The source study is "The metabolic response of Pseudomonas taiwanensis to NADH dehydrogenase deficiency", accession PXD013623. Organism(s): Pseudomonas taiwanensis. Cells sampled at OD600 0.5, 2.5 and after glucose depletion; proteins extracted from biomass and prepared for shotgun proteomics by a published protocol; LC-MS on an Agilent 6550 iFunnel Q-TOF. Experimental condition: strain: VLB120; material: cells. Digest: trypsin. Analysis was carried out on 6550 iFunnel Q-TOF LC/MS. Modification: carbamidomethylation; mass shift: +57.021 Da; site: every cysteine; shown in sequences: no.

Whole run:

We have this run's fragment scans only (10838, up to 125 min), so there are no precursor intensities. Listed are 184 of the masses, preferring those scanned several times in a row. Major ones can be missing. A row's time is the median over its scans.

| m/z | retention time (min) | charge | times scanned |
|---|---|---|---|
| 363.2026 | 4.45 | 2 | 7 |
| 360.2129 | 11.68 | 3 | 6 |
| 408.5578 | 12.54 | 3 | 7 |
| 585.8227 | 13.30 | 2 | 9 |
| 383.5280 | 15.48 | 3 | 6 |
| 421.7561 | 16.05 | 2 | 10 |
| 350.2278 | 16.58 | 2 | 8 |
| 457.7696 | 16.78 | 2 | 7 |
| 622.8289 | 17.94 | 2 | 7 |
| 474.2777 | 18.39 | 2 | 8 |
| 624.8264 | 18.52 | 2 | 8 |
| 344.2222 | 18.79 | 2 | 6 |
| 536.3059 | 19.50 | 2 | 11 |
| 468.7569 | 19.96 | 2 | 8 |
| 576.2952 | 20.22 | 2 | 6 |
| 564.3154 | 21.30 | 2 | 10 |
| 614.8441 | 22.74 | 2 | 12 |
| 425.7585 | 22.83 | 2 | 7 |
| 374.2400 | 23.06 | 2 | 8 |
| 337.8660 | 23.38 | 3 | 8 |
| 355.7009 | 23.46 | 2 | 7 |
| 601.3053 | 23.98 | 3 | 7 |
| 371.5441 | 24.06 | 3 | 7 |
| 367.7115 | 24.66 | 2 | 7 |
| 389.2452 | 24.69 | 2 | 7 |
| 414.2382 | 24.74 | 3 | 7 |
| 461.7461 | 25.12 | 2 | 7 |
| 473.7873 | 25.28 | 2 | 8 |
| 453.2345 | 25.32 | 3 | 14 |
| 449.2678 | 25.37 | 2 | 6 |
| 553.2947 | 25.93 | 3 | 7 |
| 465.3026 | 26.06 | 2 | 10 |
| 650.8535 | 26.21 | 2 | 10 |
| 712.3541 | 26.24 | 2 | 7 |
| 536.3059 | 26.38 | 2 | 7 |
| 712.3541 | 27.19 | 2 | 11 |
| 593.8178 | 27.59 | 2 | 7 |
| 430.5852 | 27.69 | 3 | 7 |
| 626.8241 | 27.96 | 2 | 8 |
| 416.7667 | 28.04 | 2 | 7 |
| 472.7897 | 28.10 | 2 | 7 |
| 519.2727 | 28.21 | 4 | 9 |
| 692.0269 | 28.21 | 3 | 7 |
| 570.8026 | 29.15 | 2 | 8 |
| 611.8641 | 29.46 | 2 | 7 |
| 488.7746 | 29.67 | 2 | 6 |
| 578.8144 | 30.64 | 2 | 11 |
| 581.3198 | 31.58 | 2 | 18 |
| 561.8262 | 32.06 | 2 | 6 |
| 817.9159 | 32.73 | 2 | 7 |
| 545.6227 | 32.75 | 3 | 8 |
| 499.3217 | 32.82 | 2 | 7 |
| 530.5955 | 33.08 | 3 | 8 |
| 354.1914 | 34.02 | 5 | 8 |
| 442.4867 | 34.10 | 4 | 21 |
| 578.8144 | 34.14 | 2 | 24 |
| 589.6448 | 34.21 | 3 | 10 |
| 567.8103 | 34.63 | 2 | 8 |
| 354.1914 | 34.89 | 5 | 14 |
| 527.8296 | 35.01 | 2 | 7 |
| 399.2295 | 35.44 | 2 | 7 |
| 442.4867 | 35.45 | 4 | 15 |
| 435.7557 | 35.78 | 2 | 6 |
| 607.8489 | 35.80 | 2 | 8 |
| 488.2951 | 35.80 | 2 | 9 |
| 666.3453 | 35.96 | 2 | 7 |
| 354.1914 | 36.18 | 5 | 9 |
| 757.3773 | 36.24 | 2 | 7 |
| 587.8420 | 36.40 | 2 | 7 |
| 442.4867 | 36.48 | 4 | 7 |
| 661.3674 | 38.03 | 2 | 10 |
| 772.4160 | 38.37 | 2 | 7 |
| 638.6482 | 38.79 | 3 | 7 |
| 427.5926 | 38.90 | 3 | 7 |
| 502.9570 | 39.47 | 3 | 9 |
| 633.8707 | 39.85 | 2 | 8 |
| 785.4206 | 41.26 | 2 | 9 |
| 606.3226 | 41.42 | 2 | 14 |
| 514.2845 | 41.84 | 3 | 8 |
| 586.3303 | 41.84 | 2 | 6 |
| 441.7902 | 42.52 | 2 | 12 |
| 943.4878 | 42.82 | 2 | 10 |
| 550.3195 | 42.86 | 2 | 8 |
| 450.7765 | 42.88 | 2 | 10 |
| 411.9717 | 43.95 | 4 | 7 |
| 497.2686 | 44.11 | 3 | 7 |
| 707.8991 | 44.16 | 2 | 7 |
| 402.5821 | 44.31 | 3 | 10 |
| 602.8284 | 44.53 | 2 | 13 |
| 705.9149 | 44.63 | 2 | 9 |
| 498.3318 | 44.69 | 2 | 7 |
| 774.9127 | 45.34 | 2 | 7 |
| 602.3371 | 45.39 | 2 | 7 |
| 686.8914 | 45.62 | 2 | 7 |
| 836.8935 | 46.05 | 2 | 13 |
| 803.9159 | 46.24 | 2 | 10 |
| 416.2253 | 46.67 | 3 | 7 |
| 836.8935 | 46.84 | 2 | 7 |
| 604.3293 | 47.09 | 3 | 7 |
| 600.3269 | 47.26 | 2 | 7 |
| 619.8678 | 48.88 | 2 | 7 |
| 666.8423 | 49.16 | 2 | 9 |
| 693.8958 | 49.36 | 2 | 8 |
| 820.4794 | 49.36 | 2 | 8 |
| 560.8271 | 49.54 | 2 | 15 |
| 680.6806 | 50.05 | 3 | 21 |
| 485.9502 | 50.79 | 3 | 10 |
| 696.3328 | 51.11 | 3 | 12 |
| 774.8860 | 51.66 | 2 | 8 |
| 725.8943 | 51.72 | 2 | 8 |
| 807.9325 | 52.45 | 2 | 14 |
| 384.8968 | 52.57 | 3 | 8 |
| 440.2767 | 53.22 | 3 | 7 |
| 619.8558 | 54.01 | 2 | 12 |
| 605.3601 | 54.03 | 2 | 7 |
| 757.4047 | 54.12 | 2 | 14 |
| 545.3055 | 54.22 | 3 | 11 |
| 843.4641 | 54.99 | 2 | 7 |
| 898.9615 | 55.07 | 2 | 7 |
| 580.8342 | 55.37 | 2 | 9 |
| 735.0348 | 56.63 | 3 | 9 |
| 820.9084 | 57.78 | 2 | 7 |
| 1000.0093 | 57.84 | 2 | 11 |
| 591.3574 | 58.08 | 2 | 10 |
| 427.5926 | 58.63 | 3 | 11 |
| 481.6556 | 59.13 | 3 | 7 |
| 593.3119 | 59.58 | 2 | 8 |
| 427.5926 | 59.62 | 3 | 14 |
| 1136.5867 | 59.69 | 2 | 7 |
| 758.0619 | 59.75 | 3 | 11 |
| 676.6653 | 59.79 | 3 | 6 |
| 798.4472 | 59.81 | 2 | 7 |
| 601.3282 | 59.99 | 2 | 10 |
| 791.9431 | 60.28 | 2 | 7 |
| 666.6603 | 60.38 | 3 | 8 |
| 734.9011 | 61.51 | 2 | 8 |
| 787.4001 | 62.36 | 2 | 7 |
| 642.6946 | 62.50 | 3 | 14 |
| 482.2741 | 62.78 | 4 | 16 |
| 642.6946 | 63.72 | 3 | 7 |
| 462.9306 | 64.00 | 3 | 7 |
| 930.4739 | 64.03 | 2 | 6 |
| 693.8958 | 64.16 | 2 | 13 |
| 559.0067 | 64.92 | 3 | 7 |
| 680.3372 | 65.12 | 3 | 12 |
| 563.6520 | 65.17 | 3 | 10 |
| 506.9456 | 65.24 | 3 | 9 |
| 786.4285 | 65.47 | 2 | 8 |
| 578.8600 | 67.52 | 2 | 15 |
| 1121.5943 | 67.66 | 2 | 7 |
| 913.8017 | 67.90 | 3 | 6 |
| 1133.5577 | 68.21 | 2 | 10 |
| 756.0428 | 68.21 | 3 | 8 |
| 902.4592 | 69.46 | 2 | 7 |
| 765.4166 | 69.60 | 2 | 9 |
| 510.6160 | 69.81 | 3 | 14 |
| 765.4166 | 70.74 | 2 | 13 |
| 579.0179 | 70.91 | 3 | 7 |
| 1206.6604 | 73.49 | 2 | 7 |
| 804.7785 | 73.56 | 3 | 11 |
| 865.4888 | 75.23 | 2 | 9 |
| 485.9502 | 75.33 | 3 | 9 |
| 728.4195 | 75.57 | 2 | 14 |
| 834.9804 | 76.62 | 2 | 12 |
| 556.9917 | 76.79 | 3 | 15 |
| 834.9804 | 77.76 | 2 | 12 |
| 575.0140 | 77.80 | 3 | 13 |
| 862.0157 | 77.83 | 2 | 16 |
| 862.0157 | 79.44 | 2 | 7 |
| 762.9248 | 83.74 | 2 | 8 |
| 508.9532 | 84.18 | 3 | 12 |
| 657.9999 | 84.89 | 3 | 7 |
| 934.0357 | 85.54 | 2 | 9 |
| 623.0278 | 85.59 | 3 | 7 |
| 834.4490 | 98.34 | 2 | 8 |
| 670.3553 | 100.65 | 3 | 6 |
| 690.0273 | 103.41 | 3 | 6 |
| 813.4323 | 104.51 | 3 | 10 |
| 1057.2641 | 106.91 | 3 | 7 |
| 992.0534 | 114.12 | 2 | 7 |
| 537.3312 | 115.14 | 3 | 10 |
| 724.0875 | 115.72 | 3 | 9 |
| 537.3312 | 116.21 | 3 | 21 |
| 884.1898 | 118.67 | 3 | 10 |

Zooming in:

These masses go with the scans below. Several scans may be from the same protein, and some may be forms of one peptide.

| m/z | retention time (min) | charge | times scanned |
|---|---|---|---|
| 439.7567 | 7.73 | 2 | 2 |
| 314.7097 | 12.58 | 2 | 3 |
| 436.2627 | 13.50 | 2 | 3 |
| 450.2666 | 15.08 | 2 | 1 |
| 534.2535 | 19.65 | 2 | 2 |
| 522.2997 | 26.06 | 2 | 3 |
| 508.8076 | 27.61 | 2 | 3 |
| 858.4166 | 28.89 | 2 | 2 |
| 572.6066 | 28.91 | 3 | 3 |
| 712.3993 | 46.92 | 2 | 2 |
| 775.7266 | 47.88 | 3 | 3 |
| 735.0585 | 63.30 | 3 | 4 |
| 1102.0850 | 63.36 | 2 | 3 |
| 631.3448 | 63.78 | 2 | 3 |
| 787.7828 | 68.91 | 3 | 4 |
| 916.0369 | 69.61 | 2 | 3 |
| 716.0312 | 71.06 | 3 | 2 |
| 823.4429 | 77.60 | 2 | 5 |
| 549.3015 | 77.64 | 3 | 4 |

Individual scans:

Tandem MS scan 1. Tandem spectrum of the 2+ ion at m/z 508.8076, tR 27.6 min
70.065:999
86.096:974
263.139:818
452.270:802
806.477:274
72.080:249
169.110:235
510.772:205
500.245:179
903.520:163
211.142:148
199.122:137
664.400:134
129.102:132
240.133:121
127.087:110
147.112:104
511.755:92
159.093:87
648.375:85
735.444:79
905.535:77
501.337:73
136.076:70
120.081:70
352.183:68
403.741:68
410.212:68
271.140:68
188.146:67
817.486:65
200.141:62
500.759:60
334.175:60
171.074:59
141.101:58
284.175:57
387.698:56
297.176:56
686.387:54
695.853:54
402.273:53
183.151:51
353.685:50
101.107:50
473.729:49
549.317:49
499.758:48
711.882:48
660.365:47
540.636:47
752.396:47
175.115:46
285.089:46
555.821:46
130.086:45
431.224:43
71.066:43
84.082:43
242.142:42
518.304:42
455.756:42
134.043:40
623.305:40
Putative IDs:
- IPAAYVALAK (99%)
From: NADH-quinone oxidoreductase (nuoG, A0ABR6V0W8)
Peak annotations: 70.065 = immonium P; 72.080 = immonium V; 84.082 = immonium K-NH3; 86.096 = immonium L/I; 101.107 = immonium K; 129.102 = y1-H2O; 130.086 = y1-NH3; 136.076 = immonium Y; 147.112 = y1; 183.151 = a2; 200.141 = y2-H2O; 211.142 = b2; 240.133 = internal PAA; 263.139 = internal YV; 334.175 = internal AYV; 402.273 = y4; 403.741 = y8²⁺; 452.270 = y9²⁺; 501.337 = y5; 664.400 = y6; 686.387 = b7; 735.444 = y7; 806.477 = y8; 903.520 = y9

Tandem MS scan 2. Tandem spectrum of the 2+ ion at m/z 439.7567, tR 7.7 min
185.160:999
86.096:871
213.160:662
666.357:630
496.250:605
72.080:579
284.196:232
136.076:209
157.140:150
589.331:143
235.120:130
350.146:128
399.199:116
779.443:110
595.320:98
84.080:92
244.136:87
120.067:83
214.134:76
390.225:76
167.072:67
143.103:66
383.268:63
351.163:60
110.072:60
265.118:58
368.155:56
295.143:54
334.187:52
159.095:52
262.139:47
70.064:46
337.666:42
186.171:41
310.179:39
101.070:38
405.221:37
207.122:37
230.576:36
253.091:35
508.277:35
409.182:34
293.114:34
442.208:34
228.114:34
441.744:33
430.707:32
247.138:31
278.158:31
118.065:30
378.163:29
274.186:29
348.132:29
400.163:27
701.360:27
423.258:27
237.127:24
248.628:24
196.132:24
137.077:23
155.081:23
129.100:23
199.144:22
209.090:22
Putative IDs:
- VLAVPHDK (50%)
- VIAVPHDK (50%)
The sequence fits with Ile and with Leu.
From: Inorganic pyrophosphatase (ppa, A0ABR6VDP0)
Peak annotations for the leading candidate: 70.064 = immonium P; 72.080 = immonium V; 84.080 = immonium K-NH3; 86.096 = immonium L/I; 110.072 = immonium H; 207.122 = internal PH-CO; 213.160 = b2; 235.120 = internal PH; 248.628 = y4²⁺; 253.091 = internal HD; 262.139 = y2; 284.196 = b3; 334.187 = internal VPH; 350.146 = internal PHD; 383.268 = b4; 390.225 = y7²⁺; 399.199 = y3; 496.250 = y4; 595.320 = y5; 666.357 = y6; 779.443 = y7

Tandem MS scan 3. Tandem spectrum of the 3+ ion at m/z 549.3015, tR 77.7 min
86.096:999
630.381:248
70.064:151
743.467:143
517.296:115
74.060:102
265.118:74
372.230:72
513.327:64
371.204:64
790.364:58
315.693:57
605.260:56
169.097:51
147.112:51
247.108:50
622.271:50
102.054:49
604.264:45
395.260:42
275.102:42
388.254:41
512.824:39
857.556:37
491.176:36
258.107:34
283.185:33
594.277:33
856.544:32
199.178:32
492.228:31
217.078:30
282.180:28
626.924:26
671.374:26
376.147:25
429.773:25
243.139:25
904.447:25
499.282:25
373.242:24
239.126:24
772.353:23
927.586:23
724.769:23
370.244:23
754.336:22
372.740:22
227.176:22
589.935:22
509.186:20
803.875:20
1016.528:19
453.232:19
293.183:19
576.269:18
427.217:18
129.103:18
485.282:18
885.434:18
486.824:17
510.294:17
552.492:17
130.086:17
Putative IDs:
- EYTDLPALLLEQIK (99%)
From: Inorganic pyrophosphatase (ppa, A0ABR6VDP0)
Peak annotations: 70.064 = immonium P; 74.060 = y1²⁺; 86.096 = immonium L/I; 102.054 = a1; 129.103 = y1-H2O; 130.086 = y1-NH3; 147.112 = y1; 169.097 = internal PA; 199.178 = internal LL-CO; 227.176 = internal LL; 258.107 = internal EQ; 265.118 = a2; 275.102 = b2-H2O; 282.180 = internal LPA; 315.693 = y5²⁺; 370.244 = y3-H2O; 376.147 = b3-H2O; 388.254 = y3; 427.217 = internal TDLP; 491.176 = b4-H2O; 499.282 = y4-H2O; 509.186 = b4; 512.824 = y9²⁺; 517.296 = y4; 594.277 = a5; 604.264 = b5-H2O; 622.271 = b5; 630.381 = y5; 743.467 = y6; 772.353 = b7-H2O; 790.364 = b7; 856.544 = y7; 885.434 = b8-H2O; 927.586 = y8; 1016.528 = b9

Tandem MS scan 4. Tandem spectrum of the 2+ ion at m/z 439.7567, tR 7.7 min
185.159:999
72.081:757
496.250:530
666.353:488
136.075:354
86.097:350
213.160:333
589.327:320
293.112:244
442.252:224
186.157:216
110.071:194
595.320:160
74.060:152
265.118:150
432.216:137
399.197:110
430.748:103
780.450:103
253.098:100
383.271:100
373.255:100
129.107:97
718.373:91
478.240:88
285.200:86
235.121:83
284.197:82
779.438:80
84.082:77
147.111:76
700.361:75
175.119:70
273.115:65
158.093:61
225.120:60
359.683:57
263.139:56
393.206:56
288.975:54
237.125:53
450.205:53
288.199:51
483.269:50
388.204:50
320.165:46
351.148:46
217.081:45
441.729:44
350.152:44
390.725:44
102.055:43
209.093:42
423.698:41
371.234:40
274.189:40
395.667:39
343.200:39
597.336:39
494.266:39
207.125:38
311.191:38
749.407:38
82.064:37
Putative IDs:
- VLAVPHDK (50%)
- VIAVPHDK (50%)
The sequence fits with Ile and with Leu.
From: Inorganic pyrophosphatase (ppa, A0ABR6VDP0)
Peak annotations for the leading candidate: 72.081 = immonium V; 84.082 = immonium K-NH3; 86.097 = immonium L/I; 110.071 = immonium H; 147.111 = y1; 207.125 = internal PH-CO; 213.160 = b2; 235.121 = internal PH; 284.197 = b3; 383.271 = b4; 399.197 = y3; 430.748 = p-H2O²⁺; 478.240 = y4-H2O; 496.250 = y4; 595.320 = y5; 666.353 = y6; 779.438 = y7

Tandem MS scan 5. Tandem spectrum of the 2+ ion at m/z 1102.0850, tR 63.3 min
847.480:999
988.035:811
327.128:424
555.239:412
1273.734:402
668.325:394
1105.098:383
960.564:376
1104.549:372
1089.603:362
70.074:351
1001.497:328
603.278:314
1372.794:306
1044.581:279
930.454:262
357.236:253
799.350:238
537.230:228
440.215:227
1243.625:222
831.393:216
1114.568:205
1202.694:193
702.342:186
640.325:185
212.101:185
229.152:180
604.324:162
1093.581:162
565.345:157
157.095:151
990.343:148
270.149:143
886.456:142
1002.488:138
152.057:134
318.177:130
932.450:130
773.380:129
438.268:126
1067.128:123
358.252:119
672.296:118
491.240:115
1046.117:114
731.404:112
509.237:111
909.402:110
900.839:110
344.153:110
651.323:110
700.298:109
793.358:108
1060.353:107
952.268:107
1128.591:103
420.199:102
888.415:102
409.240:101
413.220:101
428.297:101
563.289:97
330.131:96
Putative IDs:
- DLPNDIYVAIEIPANHAPIK (99%)
From: Inorganic pyrophosphatase (ppa, A0ABR6VDP0)
Peak annotations: 212.101 = internal PN; 327.128 = internal PND; 420.199 = internal PANH; 440.215 = b4; 491.240 = internal PANHA; 537.230 = b5-H2O; 555.239 = b5; 565.345 = y5; 603.278 = internal PNDIY; 668.325 = b6; 702.342 = internal PNDIYV; 831.393 = b7; 847.480 = y8; 930.454 = b8; 960.564 = y9; 988.035 = y18²⁺; 1001.497 = b9; 1044.581 = y19²⁺; 1089.603 = y10; 1093.581 = p-NH3²⁺; 1114.568 = b10; 1202.694 = y11; 1243.625 = b11; 1273.734 = y12; 1372.794 = y13

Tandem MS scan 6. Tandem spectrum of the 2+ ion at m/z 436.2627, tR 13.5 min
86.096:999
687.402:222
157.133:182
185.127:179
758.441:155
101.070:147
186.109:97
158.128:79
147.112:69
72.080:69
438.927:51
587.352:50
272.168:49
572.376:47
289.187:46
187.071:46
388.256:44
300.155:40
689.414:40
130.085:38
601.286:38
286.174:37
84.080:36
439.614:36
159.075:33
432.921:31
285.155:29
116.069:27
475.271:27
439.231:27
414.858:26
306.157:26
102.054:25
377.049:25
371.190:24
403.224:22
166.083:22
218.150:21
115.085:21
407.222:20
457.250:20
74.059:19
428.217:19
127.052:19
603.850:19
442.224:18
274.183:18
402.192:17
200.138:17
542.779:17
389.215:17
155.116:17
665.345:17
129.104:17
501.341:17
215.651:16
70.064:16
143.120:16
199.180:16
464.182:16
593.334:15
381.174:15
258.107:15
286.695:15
Putative IDs:
- IADALVAAK (99%)
From: NADH-quinone oxidoreductase (nuoG, A0ABR6V0W8)
Peak annotations: 72.080 = immonium V; 84.080 = immonium K-NH3; 86.096 = immonium L/I; 130.085 = y1-NH3; 147.112 = y1; 157.133 = a2; 159.075 = internal AD-CO; 185.127 = b2; 187.071 = internal AD; 200.138 = y2-H2O; 218.150 = y2; 258.107 = internal ADA; 286.695 = y6²⁺; 289.187 = y3; 300.155 = b3; 371.190 = b4; 388.256 = y4; 501.341 = y5; 572.376 = y6; 687.402 = y7; 758.441 = y8

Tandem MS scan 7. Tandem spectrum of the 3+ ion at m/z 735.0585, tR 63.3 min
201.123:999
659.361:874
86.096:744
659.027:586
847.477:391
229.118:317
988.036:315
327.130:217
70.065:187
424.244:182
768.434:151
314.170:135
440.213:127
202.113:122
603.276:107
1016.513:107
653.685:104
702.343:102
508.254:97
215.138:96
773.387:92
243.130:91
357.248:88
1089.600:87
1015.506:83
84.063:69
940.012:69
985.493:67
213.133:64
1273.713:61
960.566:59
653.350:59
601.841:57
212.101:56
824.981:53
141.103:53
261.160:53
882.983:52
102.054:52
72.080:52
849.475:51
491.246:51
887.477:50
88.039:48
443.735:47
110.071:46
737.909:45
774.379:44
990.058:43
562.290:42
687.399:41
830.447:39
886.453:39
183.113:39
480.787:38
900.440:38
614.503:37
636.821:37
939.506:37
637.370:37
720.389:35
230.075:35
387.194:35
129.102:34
Same neutral mass as scan 5, at another charge and at about the same time. The peaks in common include that scan's b4, y8, y9, y10, y12 and y18²⁺.
Putative IDs:
- DLPNDIYVAIEIPANHAPIK (99%)
From: Inorganic pyrophosphatase (ppa, A0ABR6VDP0)
Peak annotations: 70.065 = immonium P; 72.080 = immonium V; 86.096 = immonium L/I; 88.039 = a1; 102.054 = immonium E; 110.071 = immonium H; 129.102 = y1-H2O; 201.123 = a2; 212.101 = internal PN; 229.118 = b2; 230.075 = internal ND; 314.170 = internal AIE; 327.130 = internal PND; 357.248 = y3; 424.244 = y8²⁺; 440.213 = b4; 480.787 = y9²⁺; 491.246 = internal DIYV; 601.841 = y11²⁺; 603.276 = internal PNDIY; 637.370 = y12²⁺; 659.027 = y18³⁺; 659.361 = y18³⁺ isotope; 702.343 = internal PNDIYV; 768.434 = y14²⁺; 824.981 = y15²⁺; 830.447 = y8-NH3; 847.477 = y8; 939.506 = y17²⁺; 940.012 = y17²⁺ isotope; 960.566 = y9; 988.036 = y18²⁺; 1089.600 = y10; 1273.713 = y12

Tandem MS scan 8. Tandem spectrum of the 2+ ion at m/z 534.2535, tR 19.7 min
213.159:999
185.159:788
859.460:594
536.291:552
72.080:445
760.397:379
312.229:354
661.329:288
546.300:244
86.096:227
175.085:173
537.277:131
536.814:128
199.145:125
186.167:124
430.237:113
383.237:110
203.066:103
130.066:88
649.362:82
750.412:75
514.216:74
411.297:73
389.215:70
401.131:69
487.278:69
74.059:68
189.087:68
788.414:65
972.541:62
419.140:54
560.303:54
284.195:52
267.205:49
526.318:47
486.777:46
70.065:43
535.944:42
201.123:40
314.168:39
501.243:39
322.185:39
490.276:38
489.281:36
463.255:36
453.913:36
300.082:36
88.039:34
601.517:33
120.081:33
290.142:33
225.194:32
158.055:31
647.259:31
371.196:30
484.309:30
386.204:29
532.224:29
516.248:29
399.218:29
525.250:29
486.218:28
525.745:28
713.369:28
Putative IDs:
- DSDTLFVDR (99%)
From: Inorganic pyrophosphatase (ppa, A0ABR6VDP0)
Peak annotations: 72.080 = immonium V; 74.059 = immonium T; 86.096 = immonium L/I; 88.039 = a1; 120.081 = immonium F; 203.066 = b2; 290.142 = y2; 300.082 = b3-H2O; 389.215 = y3; 401.131 = b4-H2O; 419.140 = b4; 514.216 = b5-H2O; 525.250 = p-H2O²⁺; 525.745 = p-NH3²⁺; 532.224 = b5; 536.291 = y4; 649.362 = y5; 750.412 = y6

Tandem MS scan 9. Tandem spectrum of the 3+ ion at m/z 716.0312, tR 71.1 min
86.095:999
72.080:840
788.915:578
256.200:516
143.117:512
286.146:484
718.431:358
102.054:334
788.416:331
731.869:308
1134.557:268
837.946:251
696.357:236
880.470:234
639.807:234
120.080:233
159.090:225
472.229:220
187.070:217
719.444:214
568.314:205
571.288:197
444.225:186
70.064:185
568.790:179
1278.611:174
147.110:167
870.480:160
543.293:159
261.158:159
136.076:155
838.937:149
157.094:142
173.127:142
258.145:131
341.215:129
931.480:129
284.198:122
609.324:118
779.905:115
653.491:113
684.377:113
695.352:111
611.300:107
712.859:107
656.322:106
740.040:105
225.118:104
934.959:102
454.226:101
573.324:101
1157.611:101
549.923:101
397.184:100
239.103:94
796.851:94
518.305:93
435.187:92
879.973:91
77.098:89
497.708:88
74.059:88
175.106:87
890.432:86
Putative IDs:
- VGEWVLAIGSPFGFDHSVTK (99%)
From: Probable periplasmic serine endoprotease DegP-like (ICN73_11670, A0A7L9GME1)
Peak annotations: 70.064 = immonium P; 72.080 = immonium V; 74.059 = y1²⁺; 86.095 = immonium L/I; 102.054 = immonium E; 120.080 = immonium F; 147.110 = y1; 157.094 = b2; 159.090 = immonium W; 187.070 = internal GE; 258.145 = a3; 284.198 = internal VLA; 543.293 = a5; 571.288 = b5; 611.300 = y11²⁺; 639.807 = y12²⁺; 684.377 = b6; 696.357 = y13²⁺; 731.869 = y14²⁺; 779.905 = y15-NH3²⁺; 788.416 = y15²⁺; 788.915 = y15²⁺ isotope; 837.946 = y16²⁺; 890.432 = y8; 1134.557 = y10; 1278.611 = y12

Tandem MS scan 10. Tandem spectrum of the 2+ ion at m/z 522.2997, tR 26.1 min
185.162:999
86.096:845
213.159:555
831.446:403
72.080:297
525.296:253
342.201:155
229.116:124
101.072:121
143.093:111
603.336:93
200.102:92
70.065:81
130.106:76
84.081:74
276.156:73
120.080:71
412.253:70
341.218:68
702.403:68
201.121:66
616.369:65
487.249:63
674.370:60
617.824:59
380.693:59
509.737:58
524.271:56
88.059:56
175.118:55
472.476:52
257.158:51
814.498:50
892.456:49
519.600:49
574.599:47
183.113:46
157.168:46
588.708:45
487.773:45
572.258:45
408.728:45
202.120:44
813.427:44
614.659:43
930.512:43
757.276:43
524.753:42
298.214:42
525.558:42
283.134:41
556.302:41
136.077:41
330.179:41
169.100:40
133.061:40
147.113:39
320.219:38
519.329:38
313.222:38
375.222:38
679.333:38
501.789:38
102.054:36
Putative IDs:
- LVEVIDVEK (99%)
From: Chemotaxis protein CheV (HU747_14380, A0ABR6V8J7)
Peak annotations: 72.080 = immonium V; 84.081 = immonium K-NH3; 86.096 = immonium L/I; 102.054 = immonium E; 147.113 = y1; 185.162 = a2; 201.121 = internal VE-CO; 213.159 = b2; 229.116 = internal VE; 276.156 = y2; 342.201 = b3; 375.222 = y3; 603.336 = y5; 702.403 = y6; 813.427 = y7-H2O; 831.446 = y7; 930.512 = y8

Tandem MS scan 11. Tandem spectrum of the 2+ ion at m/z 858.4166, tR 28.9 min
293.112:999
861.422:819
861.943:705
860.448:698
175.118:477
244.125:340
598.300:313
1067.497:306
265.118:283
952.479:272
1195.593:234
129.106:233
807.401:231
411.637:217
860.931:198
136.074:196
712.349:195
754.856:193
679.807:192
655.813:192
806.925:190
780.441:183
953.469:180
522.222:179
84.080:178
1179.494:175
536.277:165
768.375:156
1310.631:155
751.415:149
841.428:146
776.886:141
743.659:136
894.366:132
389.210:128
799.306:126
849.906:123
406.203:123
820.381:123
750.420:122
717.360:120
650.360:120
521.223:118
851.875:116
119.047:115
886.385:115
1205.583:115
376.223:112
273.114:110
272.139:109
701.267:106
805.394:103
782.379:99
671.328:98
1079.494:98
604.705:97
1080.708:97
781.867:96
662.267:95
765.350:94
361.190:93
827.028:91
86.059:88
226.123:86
Putative IDs:
- YEIDKDSDTLFVDR (90%)
From: Inorganic pyrophosphatase (ppa, A0ABR6VDP0)
Peak annotations: 84.080 = immonium K-NH3; 136.074 = immonium Y; 175.118 = y1; 265.118 = a2; 272.139 = y2-H2O; 273.114 = y2-NH3; 293.112 = b2; 389.210 = y3; 406.203 = b3; 521.223 = b4; 536.277 = y4; 598.300 = y10²⁺; 655.813 = y11²⁺; 712.349 = y12²⁺; 750.420 = y6; 768.375 = y13-NH3²⁺; 776.886 = y13²⁺; 849.906 = p-NH3²⁺; 952.479 = y8; 1067.497 = y9; 1195.593 = y10; 1310.631 = y11

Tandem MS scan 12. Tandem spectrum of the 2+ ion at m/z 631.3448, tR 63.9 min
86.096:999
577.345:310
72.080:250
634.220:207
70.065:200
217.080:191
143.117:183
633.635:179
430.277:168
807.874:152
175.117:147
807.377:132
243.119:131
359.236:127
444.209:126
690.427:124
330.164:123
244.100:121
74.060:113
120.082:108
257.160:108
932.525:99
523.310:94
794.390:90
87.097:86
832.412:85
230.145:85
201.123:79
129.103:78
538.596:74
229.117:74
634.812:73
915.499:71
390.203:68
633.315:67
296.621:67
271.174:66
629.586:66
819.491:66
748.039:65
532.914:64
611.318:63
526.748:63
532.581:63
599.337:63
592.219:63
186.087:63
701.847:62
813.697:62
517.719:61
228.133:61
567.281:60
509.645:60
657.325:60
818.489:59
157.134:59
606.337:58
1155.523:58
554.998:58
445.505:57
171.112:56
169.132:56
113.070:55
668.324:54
Putative IDs: none found

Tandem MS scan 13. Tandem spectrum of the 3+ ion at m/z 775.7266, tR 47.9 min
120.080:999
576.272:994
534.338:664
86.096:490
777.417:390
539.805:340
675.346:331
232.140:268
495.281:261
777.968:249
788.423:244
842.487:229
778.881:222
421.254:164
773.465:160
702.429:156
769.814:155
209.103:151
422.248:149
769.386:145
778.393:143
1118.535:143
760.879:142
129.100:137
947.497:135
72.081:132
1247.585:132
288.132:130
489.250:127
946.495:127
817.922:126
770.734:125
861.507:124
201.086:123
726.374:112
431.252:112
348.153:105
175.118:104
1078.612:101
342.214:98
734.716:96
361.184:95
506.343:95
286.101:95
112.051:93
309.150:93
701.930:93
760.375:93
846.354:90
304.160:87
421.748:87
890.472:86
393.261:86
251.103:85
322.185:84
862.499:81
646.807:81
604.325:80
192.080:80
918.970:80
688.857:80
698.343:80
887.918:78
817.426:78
Putative IDs:
- AHLVLPAASFAEGDGTLVSQEGR (99%)
From: NADH-quinone oxidoreductase (nuoG, A0ABR6V0W8)
Peak annotations: 72.081 = immonium V; 86.096 = immonium L/I; 120.080 = immonium F; 175.118 = y1; 201.086 = internal AE; 209.103 = b2; 232.140 = y2; 322.185 = b3; 348.153 = internal FAE; 361.184 = y3; 393.261 = a4; 421.254 = b4; 421.748 = b9-H2O²⁺; 495.281 = b10-H2O²⁺; 506.343 = a5; 534.338 = b5; 539.805 = b11²⁺; 576.272 = y5; 604.325 = b12²⁺; 675.346 = y6; 702.429 = b7; 760.375 = b16-H2O²⁺; 760.879 = b16-H2O²⁺ isotope; 769.386 = b16²⁺; 773.465 = b8; 788.423 = y7; 842.487 = b9-H2O; 887.918 = y18-NH3²⁺; 918.970 = b19²⁺; 946.495 = y9; 947.497 = y9 isotope; 1078.612 = b11; 1118.535 = y11; 1247.585 = y12

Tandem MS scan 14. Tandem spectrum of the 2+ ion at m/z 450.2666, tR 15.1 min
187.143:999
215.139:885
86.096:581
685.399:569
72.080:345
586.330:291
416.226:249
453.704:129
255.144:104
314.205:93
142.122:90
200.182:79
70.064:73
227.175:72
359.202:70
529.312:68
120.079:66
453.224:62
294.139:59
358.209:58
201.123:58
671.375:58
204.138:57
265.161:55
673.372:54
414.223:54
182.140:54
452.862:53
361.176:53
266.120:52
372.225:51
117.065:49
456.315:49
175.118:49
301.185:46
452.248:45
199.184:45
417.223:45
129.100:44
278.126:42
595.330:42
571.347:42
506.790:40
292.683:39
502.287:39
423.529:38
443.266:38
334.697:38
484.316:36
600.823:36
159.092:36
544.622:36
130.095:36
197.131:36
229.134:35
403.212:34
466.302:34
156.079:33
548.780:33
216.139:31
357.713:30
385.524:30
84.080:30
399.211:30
Putative IDs:
- TIVGIGSPR (99%)
From: NADH-quinone oxidoreductase (nuoG, A0ABR6V0W8)
Peak annotations: 70.064 = immonium P; 72.080 = immonium V; 86.096 = immonium L/I; 175.118 = y1; 187.143 = a2; 197.131 = b2-H2O; 215.139 = b2; 255.144 = y2-NH3; 265.161 = y5²⁺; 314.205 = b3; 359.202 = y3; 416.226 = y4; 456.315 = a5; 466.302 = b5-H2O; 484.316 = b5; 529.312 = y5; 586.330 = y6; 685.399 = y7

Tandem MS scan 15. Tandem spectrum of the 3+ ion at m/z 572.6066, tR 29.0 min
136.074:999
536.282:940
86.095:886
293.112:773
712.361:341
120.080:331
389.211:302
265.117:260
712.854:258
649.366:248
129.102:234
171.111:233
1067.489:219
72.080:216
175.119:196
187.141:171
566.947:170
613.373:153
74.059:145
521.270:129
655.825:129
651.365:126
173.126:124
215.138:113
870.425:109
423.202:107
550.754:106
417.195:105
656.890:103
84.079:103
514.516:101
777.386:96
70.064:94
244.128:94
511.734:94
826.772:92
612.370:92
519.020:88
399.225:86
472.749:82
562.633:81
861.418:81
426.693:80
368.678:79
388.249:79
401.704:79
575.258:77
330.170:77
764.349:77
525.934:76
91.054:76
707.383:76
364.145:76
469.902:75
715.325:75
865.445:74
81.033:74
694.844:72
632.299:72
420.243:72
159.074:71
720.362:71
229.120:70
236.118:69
The same neutral mass as scan 11, at another charge and at about the same time. Recurring here: that scan's b2, y1, y3, y4, y9, y11²⁺ and y12²⁺.
Putative IDs:
- YEIDKDSDTLFVDR (99%)
From: Inorganic pyrophosphatase (ppa, A0ABR6VDP0)
Peak annotations: 72.080 = immonium V; 74.059 = immonium T; 86.095 = immonium L/I; 120.080 = immonium F; 136.074 = immonium Y; 175.119 = y1; 215.138 = internal TL; 229.120 = internal ID; 244.128 = internal DK; 265.117 = a2; 293.112 = b2; 389.211 = y3; 417.195 = b7-H2O²⁺; 536.282 = y4; 632.299 = b5-NH3; 649.366 = y5; 655.825 = y11²⁺; 712.361 = y12²⁺; 764.349 = b6; 865.445 = y7; 1067.489 = y9

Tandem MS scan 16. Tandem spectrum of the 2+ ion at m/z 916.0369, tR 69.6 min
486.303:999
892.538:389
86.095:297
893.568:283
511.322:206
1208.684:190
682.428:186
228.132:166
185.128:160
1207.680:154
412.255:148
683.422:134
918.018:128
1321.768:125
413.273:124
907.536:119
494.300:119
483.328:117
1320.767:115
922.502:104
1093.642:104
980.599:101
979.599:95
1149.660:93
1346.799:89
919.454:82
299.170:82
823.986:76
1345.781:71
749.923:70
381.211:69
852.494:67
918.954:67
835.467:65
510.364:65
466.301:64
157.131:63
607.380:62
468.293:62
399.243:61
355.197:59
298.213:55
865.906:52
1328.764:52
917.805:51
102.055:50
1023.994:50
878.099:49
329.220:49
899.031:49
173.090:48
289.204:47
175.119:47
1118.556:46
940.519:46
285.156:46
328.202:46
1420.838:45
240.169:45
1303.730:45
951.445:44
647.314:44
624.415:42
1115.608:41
Putative IDs:
- LALNVLNNSPLPVPTLR (99%)
From: NADH-quinone oxidoreductase (nuoG, A0ABR6V0W8)
Peak annotations: 86.095 = immonium L/I; 157.131 = a2; 175.119 = y1; 185.128 = b2; 298.213 = b3; 299.170 = internal ALN; 412.255 = b4; 468.293 = y4-H2O; 483.328 = a5; 486.303 = y4; 494.300 = b5-NH3; 511.322 = b5; 607.380 = b6-NH3; 624.415 = b6; 682.428 = y6; 823.986 = y15²⁺; 835.467 = b8-NH3; 852.494 = b8; 907.536 = p-NH3²⁺; 922.502 = b9-NH3; 979.599 = y9; 980.599 = y9 isotope; 1093.642 = y10; 1149.660 = b11; 1207.680 = y11; 1208.684 = y11 isotope; 1303.730 = y12-NH3; 1320.767 = y12; 1321.768 = y12 isotope; 1328.764 = b13-NH3; 1345.781 = b13

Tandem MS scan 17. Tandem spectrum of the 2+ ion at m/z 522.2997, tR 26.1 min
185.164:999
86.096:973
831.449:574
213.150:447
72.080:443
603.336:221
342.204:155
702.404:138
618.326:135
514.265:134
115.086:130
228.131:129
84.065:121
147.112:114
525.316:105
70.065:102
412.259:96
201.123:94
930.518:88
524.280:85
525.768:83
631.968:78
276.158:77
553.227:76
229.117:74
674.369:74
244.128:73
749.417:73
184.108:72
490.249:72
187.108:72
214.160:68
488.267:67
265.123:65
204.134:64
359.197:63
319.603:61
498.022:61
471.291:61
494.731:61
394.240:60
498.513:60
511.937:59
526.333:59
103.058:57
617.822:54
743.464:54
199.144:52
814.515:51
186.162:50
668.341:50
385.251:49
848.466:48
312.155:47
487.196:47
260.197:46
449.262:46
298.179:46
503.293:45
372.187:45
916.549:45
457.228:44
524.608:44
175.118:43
The same precursor as scan 10 and at about the same time. Shared peaks include that scan's b3, y1, y2, y5, y6, y7 and y8.
Putative IDs:
- LVEVIDVEK (99%)
From: Chemotaxis protein CheV (HU747_14380, A0ABR6V8J7)
Peak annotations: 72.080 = immonium V; 86.096 = immonium L/I; 147.112 = y1; 185.164 = a2; 201.123 = internal VE-CO; 229.117 = internal VE; 276.158 = y2; 342.204 = b3; 457.228 = internal EVID; 490.249 = y4; 603.336 = y5; 702.404 = y6; 831.449 = y7; 930.518 = y8

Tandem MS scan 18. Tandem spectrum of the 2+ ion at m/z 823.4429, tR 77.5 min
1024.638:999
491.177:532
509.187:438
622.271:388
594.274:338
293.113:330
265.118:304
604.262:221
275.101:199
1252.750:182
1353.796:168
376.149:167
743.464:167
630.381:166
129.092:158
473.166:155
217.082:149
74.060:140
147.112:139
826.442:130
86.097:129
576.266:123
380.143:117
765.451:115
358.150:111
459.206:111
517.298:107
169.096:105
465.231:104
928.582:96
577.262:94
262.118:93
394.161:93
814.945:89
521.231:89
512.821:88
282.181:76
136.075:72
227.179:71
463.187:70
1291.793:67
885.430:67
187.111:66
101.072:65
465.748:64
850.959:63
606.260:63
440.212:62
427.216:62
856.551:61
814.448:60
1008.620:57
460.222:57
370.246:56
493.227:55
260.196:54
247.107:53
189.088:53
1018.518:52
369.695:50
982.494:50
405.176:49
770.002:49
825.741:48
Same neutral mass as scan 3, in a different charge state and at about the same time. The peaks in common include scan 3's b4, b5, y1, y4, y5, y6, y7 and y9²⁺.
Putative IDs:
- EYTDLPALLLEQIK (90%)
From: Inorganic pyrophosphatase (ppa, A0ABR6VDP0)
Peak annotations: 74.060 = immonium T; 86.097 = immonium L/I; 101.072 = immonium Q; 136.075 = immonium Y; 147.112 = y1; 169.096 = internal PA; 189.088 = internal TD-CO; 217.082 = internal TD; 260.196 = y2; 265.118 = a2; 275.101 = b2-H2O; 282.181 = internal LPA; 293.113 = b2; 370.246 = y3-H2O; 376.149 = b3-H2O; 380.143 = internal YTD; 394.161 = b3; 427.216 = internal TDLP; 491.177 = b4-H2O; 493.227 = internal YTDL; 509.187 = b4; 512.821 = y9²⁺; 517.298 = y4; 594.274 = a5; 604.262 = b5-H2O; 622.271 = b5; 630.381 = y5; 743.464 = y6; 814.448 = p-H2O²⁺; 814.945 = p-NH3²⁺; 856.551 = y7; 885.430 = b8-H2O; 1024.638 = y9; 1252.750 = y11; 1353.796 = y12

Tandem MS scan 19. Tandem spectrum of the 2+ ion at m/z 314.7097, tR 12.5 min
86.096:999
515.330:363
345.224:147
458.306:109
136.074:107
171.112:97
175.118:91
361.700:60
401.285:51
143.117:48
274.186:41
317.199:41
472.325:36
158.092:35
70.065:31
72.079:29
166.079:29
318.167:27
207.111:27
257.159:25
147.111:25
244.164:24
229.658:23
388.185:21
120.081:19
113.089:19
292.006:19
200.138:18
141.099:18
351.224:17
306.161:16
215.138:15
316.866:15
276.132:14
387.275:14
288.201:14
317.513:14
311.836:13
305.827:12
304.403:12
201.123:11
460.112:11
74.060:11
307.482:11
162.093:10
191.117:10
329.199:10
Putative IDs: unidentified

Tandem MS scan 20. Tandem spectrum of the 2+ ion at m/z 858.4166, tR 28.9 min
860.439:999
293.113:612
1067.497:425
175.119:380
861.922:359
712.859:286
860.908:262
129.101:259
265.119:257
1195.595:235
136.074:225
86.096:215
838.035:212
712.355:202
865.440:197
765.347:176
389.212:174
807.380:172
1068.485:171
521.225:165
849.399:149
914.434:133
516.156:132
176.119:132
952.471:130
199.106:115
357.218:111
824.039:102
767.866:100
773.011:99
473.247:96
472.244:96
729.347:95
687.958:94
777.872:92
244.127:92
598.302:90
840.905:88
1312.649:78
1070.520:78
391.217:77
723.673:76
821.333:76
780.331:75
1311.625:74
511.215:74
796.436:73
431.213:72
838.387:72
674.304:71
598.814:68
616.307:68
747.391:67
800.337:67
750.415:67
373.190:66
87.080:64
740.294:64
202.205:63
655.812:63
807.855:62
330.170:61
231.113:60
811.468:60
Same precursor as scan 11 and at about the same time. The peaks in common include scan 11's y3, y6, y8, y9, y10, y10²⁺, y11²⁺ and y12²⁺.
Putative IDs:
- YEIDKDSDTLFVDR (90%)
From: Inorganic pyrophosphatase (ppa, A0ABR6VDP0)
Peak annotations: 86.096 = immonium L/I; 136.074 = immonium Y; 175.119 = y1; 265.119 = a2; 293.113 = b2; 389.212 = y3; 521.225 = b4; 598.302 = y10²⁺; 655.812 = y11²⁺; 712.355 = y12²⁺; 712.859 = y12²⁺ isotope; 750.415 = y6; 767.866 = y13-H2O²⁺; 849.399 = p-H2O²⁺; 865.440 = y7; 952.471 = y8; 1067.497 = y9; 1195.595 = y10

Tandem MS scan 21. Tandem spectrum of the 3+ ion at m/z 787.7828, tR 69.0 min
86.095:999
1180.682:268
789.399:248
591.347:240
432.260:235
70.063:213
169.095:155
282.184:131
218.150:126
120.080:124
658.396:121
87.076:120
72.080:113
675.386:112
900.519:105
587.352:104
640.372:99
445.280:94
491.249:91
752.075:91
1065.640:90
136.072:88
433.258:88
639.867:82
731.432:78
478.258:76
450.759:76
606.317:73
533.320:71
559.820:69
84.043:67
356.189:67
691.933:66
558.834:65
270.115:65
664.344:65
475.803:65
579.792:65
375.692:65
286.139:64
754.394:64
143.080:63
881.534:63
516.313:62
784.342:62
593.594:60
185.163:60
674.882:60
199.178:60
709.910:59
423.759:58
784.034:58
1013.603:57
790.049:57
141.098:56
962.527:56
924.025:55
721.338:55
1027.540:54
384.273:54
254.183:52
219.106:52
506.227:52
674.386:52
Putative IDs:
- RPLVVAGTSLADPALIEAAANIAK (90%)
From: NADH-quinone oxidoreductase (nuoG, A0ABR6V0W8)
Peak annotations: 70.063 = immonium P; 72.080 = immonium V; 86.095 = immonium L/I; 218.150 = y2; 282.184 = internal PAL; 432.260 = b9-H2O²⁺; 445.280 = y4; 450.759 = y9²⁺; 516.313 = y5; 533.320 = b11²⁺; 587.352 = y6; 591.347 = y12²⁺; 639.867 = y13-H2O²⁺; 640.372 = y13-H2O²⁺ isotope; 658.396 = y7; 674.882 = b14²⁺; 675.386 = y14-H2O²⁺; 731.432 = b15²⁺; 881.534 = b9; 900.519 = y9; 1013.603 = y10; 1065.640 = b11; 1180.682 = b12

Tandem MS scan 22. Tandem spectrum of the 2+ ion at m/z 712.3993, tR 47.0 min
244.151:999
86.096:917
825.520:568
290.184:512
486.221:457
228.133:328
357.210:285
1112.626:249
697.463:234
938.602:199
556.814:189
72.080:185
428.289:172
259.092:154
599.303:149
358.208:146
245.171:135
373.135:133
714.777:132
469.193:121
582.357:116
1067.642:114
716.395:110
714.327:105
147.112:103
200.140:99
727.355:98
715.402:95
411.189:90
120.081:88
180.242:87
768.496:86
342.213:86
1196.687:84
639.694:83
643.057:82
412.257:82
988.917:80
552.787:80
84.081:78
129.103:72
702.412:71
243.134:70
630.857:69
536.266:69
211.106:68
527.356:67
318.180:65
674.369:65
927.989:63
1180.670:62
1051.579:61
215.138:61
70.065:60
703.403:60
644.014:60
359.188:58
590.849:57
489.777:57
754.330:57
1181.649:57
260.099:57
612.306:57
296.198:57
Putative IDs:
- INEELGAGLVALPK (90%)
From: NADH-quinone oxidoreductase (nuoG, A0ABR6V0W8)
Peak annotations: 70.065 = immonium P; 72.080 = immonium V; 84.081 = immonium K-NH3; 86.096 = immonium L/I; 129.103 = y1-H2O; 147.112 = y1; 200.140 = a2; 211.106 = b2-NH3; 215.138 = internal EL-CO; 228.133 = b2; 243.134 = internal EL; 259.092 = internal EE; 373.135 = internal NEE; 428.289 = y4; 469.193 = b4-NH3; 486.221 = b4; 527.356 = y5; 599.303 = b5; 697.463 = y7; 703.403 = p-H2O²⁺; 727.355 = b7; 768.496 = y8; 825.520 = y9; 938.602 = y10; 1067.642 = y11; 1180.670 = b12; 1196.687 = y12

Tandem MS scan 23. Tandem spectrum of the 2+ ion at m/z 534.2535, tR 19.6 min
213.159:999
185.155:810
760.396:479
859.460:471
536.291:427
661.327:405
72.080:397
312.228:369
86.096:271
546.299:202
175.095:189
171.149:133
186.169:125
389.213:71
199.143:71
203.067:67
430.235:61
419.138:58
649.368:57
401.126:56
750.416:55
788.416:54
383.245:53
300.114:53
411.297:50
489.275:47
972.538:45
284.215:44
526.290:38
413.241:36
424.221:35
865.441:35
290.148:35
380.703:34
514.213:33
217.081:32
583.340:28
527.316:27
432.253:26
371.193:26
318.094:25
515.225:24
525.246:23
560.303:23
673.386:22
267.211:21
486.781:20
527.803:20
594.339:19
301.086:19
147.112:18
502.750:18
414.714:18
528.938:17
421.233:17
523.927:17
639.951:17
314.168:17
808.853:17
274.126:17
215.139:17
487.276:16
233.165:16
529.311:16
Same precursor as scan 8 and at about the same time. Shared peaks include scan 8's b2, b4, y2, y3, y4, y5 and y6.
Putative IDs:
- DSDTLFVDR (99%)
From: Inorganic pyrophosphatase (ppa, A0ABR6VDP0)
Peak annotations: 72.080 = immonium V; 86.096 = immonium L/I; 203.067 = b2; 290.148 = y2; 318.094 = b3; 389.213 = y3; 401.126 = b4-H2O; 419.138 = b4; 424.221 = y7-H2O²⁺; 514.213 = b5-H2O; 525.246 = p-H2O²⁺; 536.291 = y4; 649.368 = y5; 750.416 = y6; 865.441 = y7

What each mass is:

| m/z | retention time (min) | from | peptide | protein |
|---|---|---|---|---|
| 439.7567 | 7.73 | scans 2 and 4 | VLAVPHDK (I or L uncertain) | ppa |
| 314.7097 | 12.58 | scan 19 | unknown | - |
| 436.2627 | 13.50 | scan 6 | IADALVAAK | nuoG |
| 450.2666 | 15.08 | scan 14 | TIVGIGSPR | nuoG |
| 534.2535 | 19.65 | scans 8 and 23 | DSDTLFVDR | ppa |
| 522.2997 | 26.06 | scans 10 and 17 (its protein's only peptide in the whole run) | LVEVIDVEK | Chemotaxis protein CheV (A0ABR6V8J7) (rests on one peptide) |
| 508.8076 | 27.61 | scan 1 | IPAAYVALAK | nuoG |
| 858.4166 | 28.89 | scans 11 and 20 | YEIDKDSDTLFVDR | ppa |
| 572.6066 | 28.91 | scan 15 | YEIDKDSDTLFVDR | ppa |
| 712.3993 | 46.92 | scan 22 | INEELGAGLVALPK | nuoG |
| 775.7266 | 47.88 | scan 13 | AHLVLPAASFAEGDGTLVSQEGR | nuoG |
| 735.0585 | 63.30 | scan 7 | DLPNDIYVAIEIPANHAPIK | ppa |
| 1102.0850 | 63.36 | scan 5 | DLPNDIYVAIEIPANHAPIK | ppa |
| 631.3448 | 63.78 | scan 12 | unknown | - |
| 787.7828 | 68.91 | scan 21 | RPLVVAGTSLADPALIEAAANIAK | nuoG |
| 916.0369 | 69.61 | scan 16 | LALNVLNNSPLPVPTLR | nuoG |
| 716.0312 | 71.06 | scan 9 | VGEWVLAIGSPFGFDHSVTK | Probable periplasmic serine endoprotease DegP-like (A0A7L9GME1) |
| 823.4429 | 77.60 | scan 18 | EYTDLPALLLEQIK | ppa |
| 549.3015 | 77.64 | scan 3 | EYTDLPALLLEQIK | ppa |

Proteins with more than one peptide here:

- Scans 1, 6, 13, 14, 16, 21 and 22: 7 peptides of NADH-quinone oxidoreductase (nuoG, A0ABR6V0W8). These scans cover residues 307-315, 347-363, 482-514, 600-622, 831-840 and 869-882 of its 904 residues.
- Scans 2, 3, 4, 5, 7, 8, 11, 15, 18, 20 and 23: 5 peptides of Inorganic pyrophosphatase (ppa, A0ABR6VDP0). These scans cover residues 11-44, 106-113 and 123-136 of its 175 residues.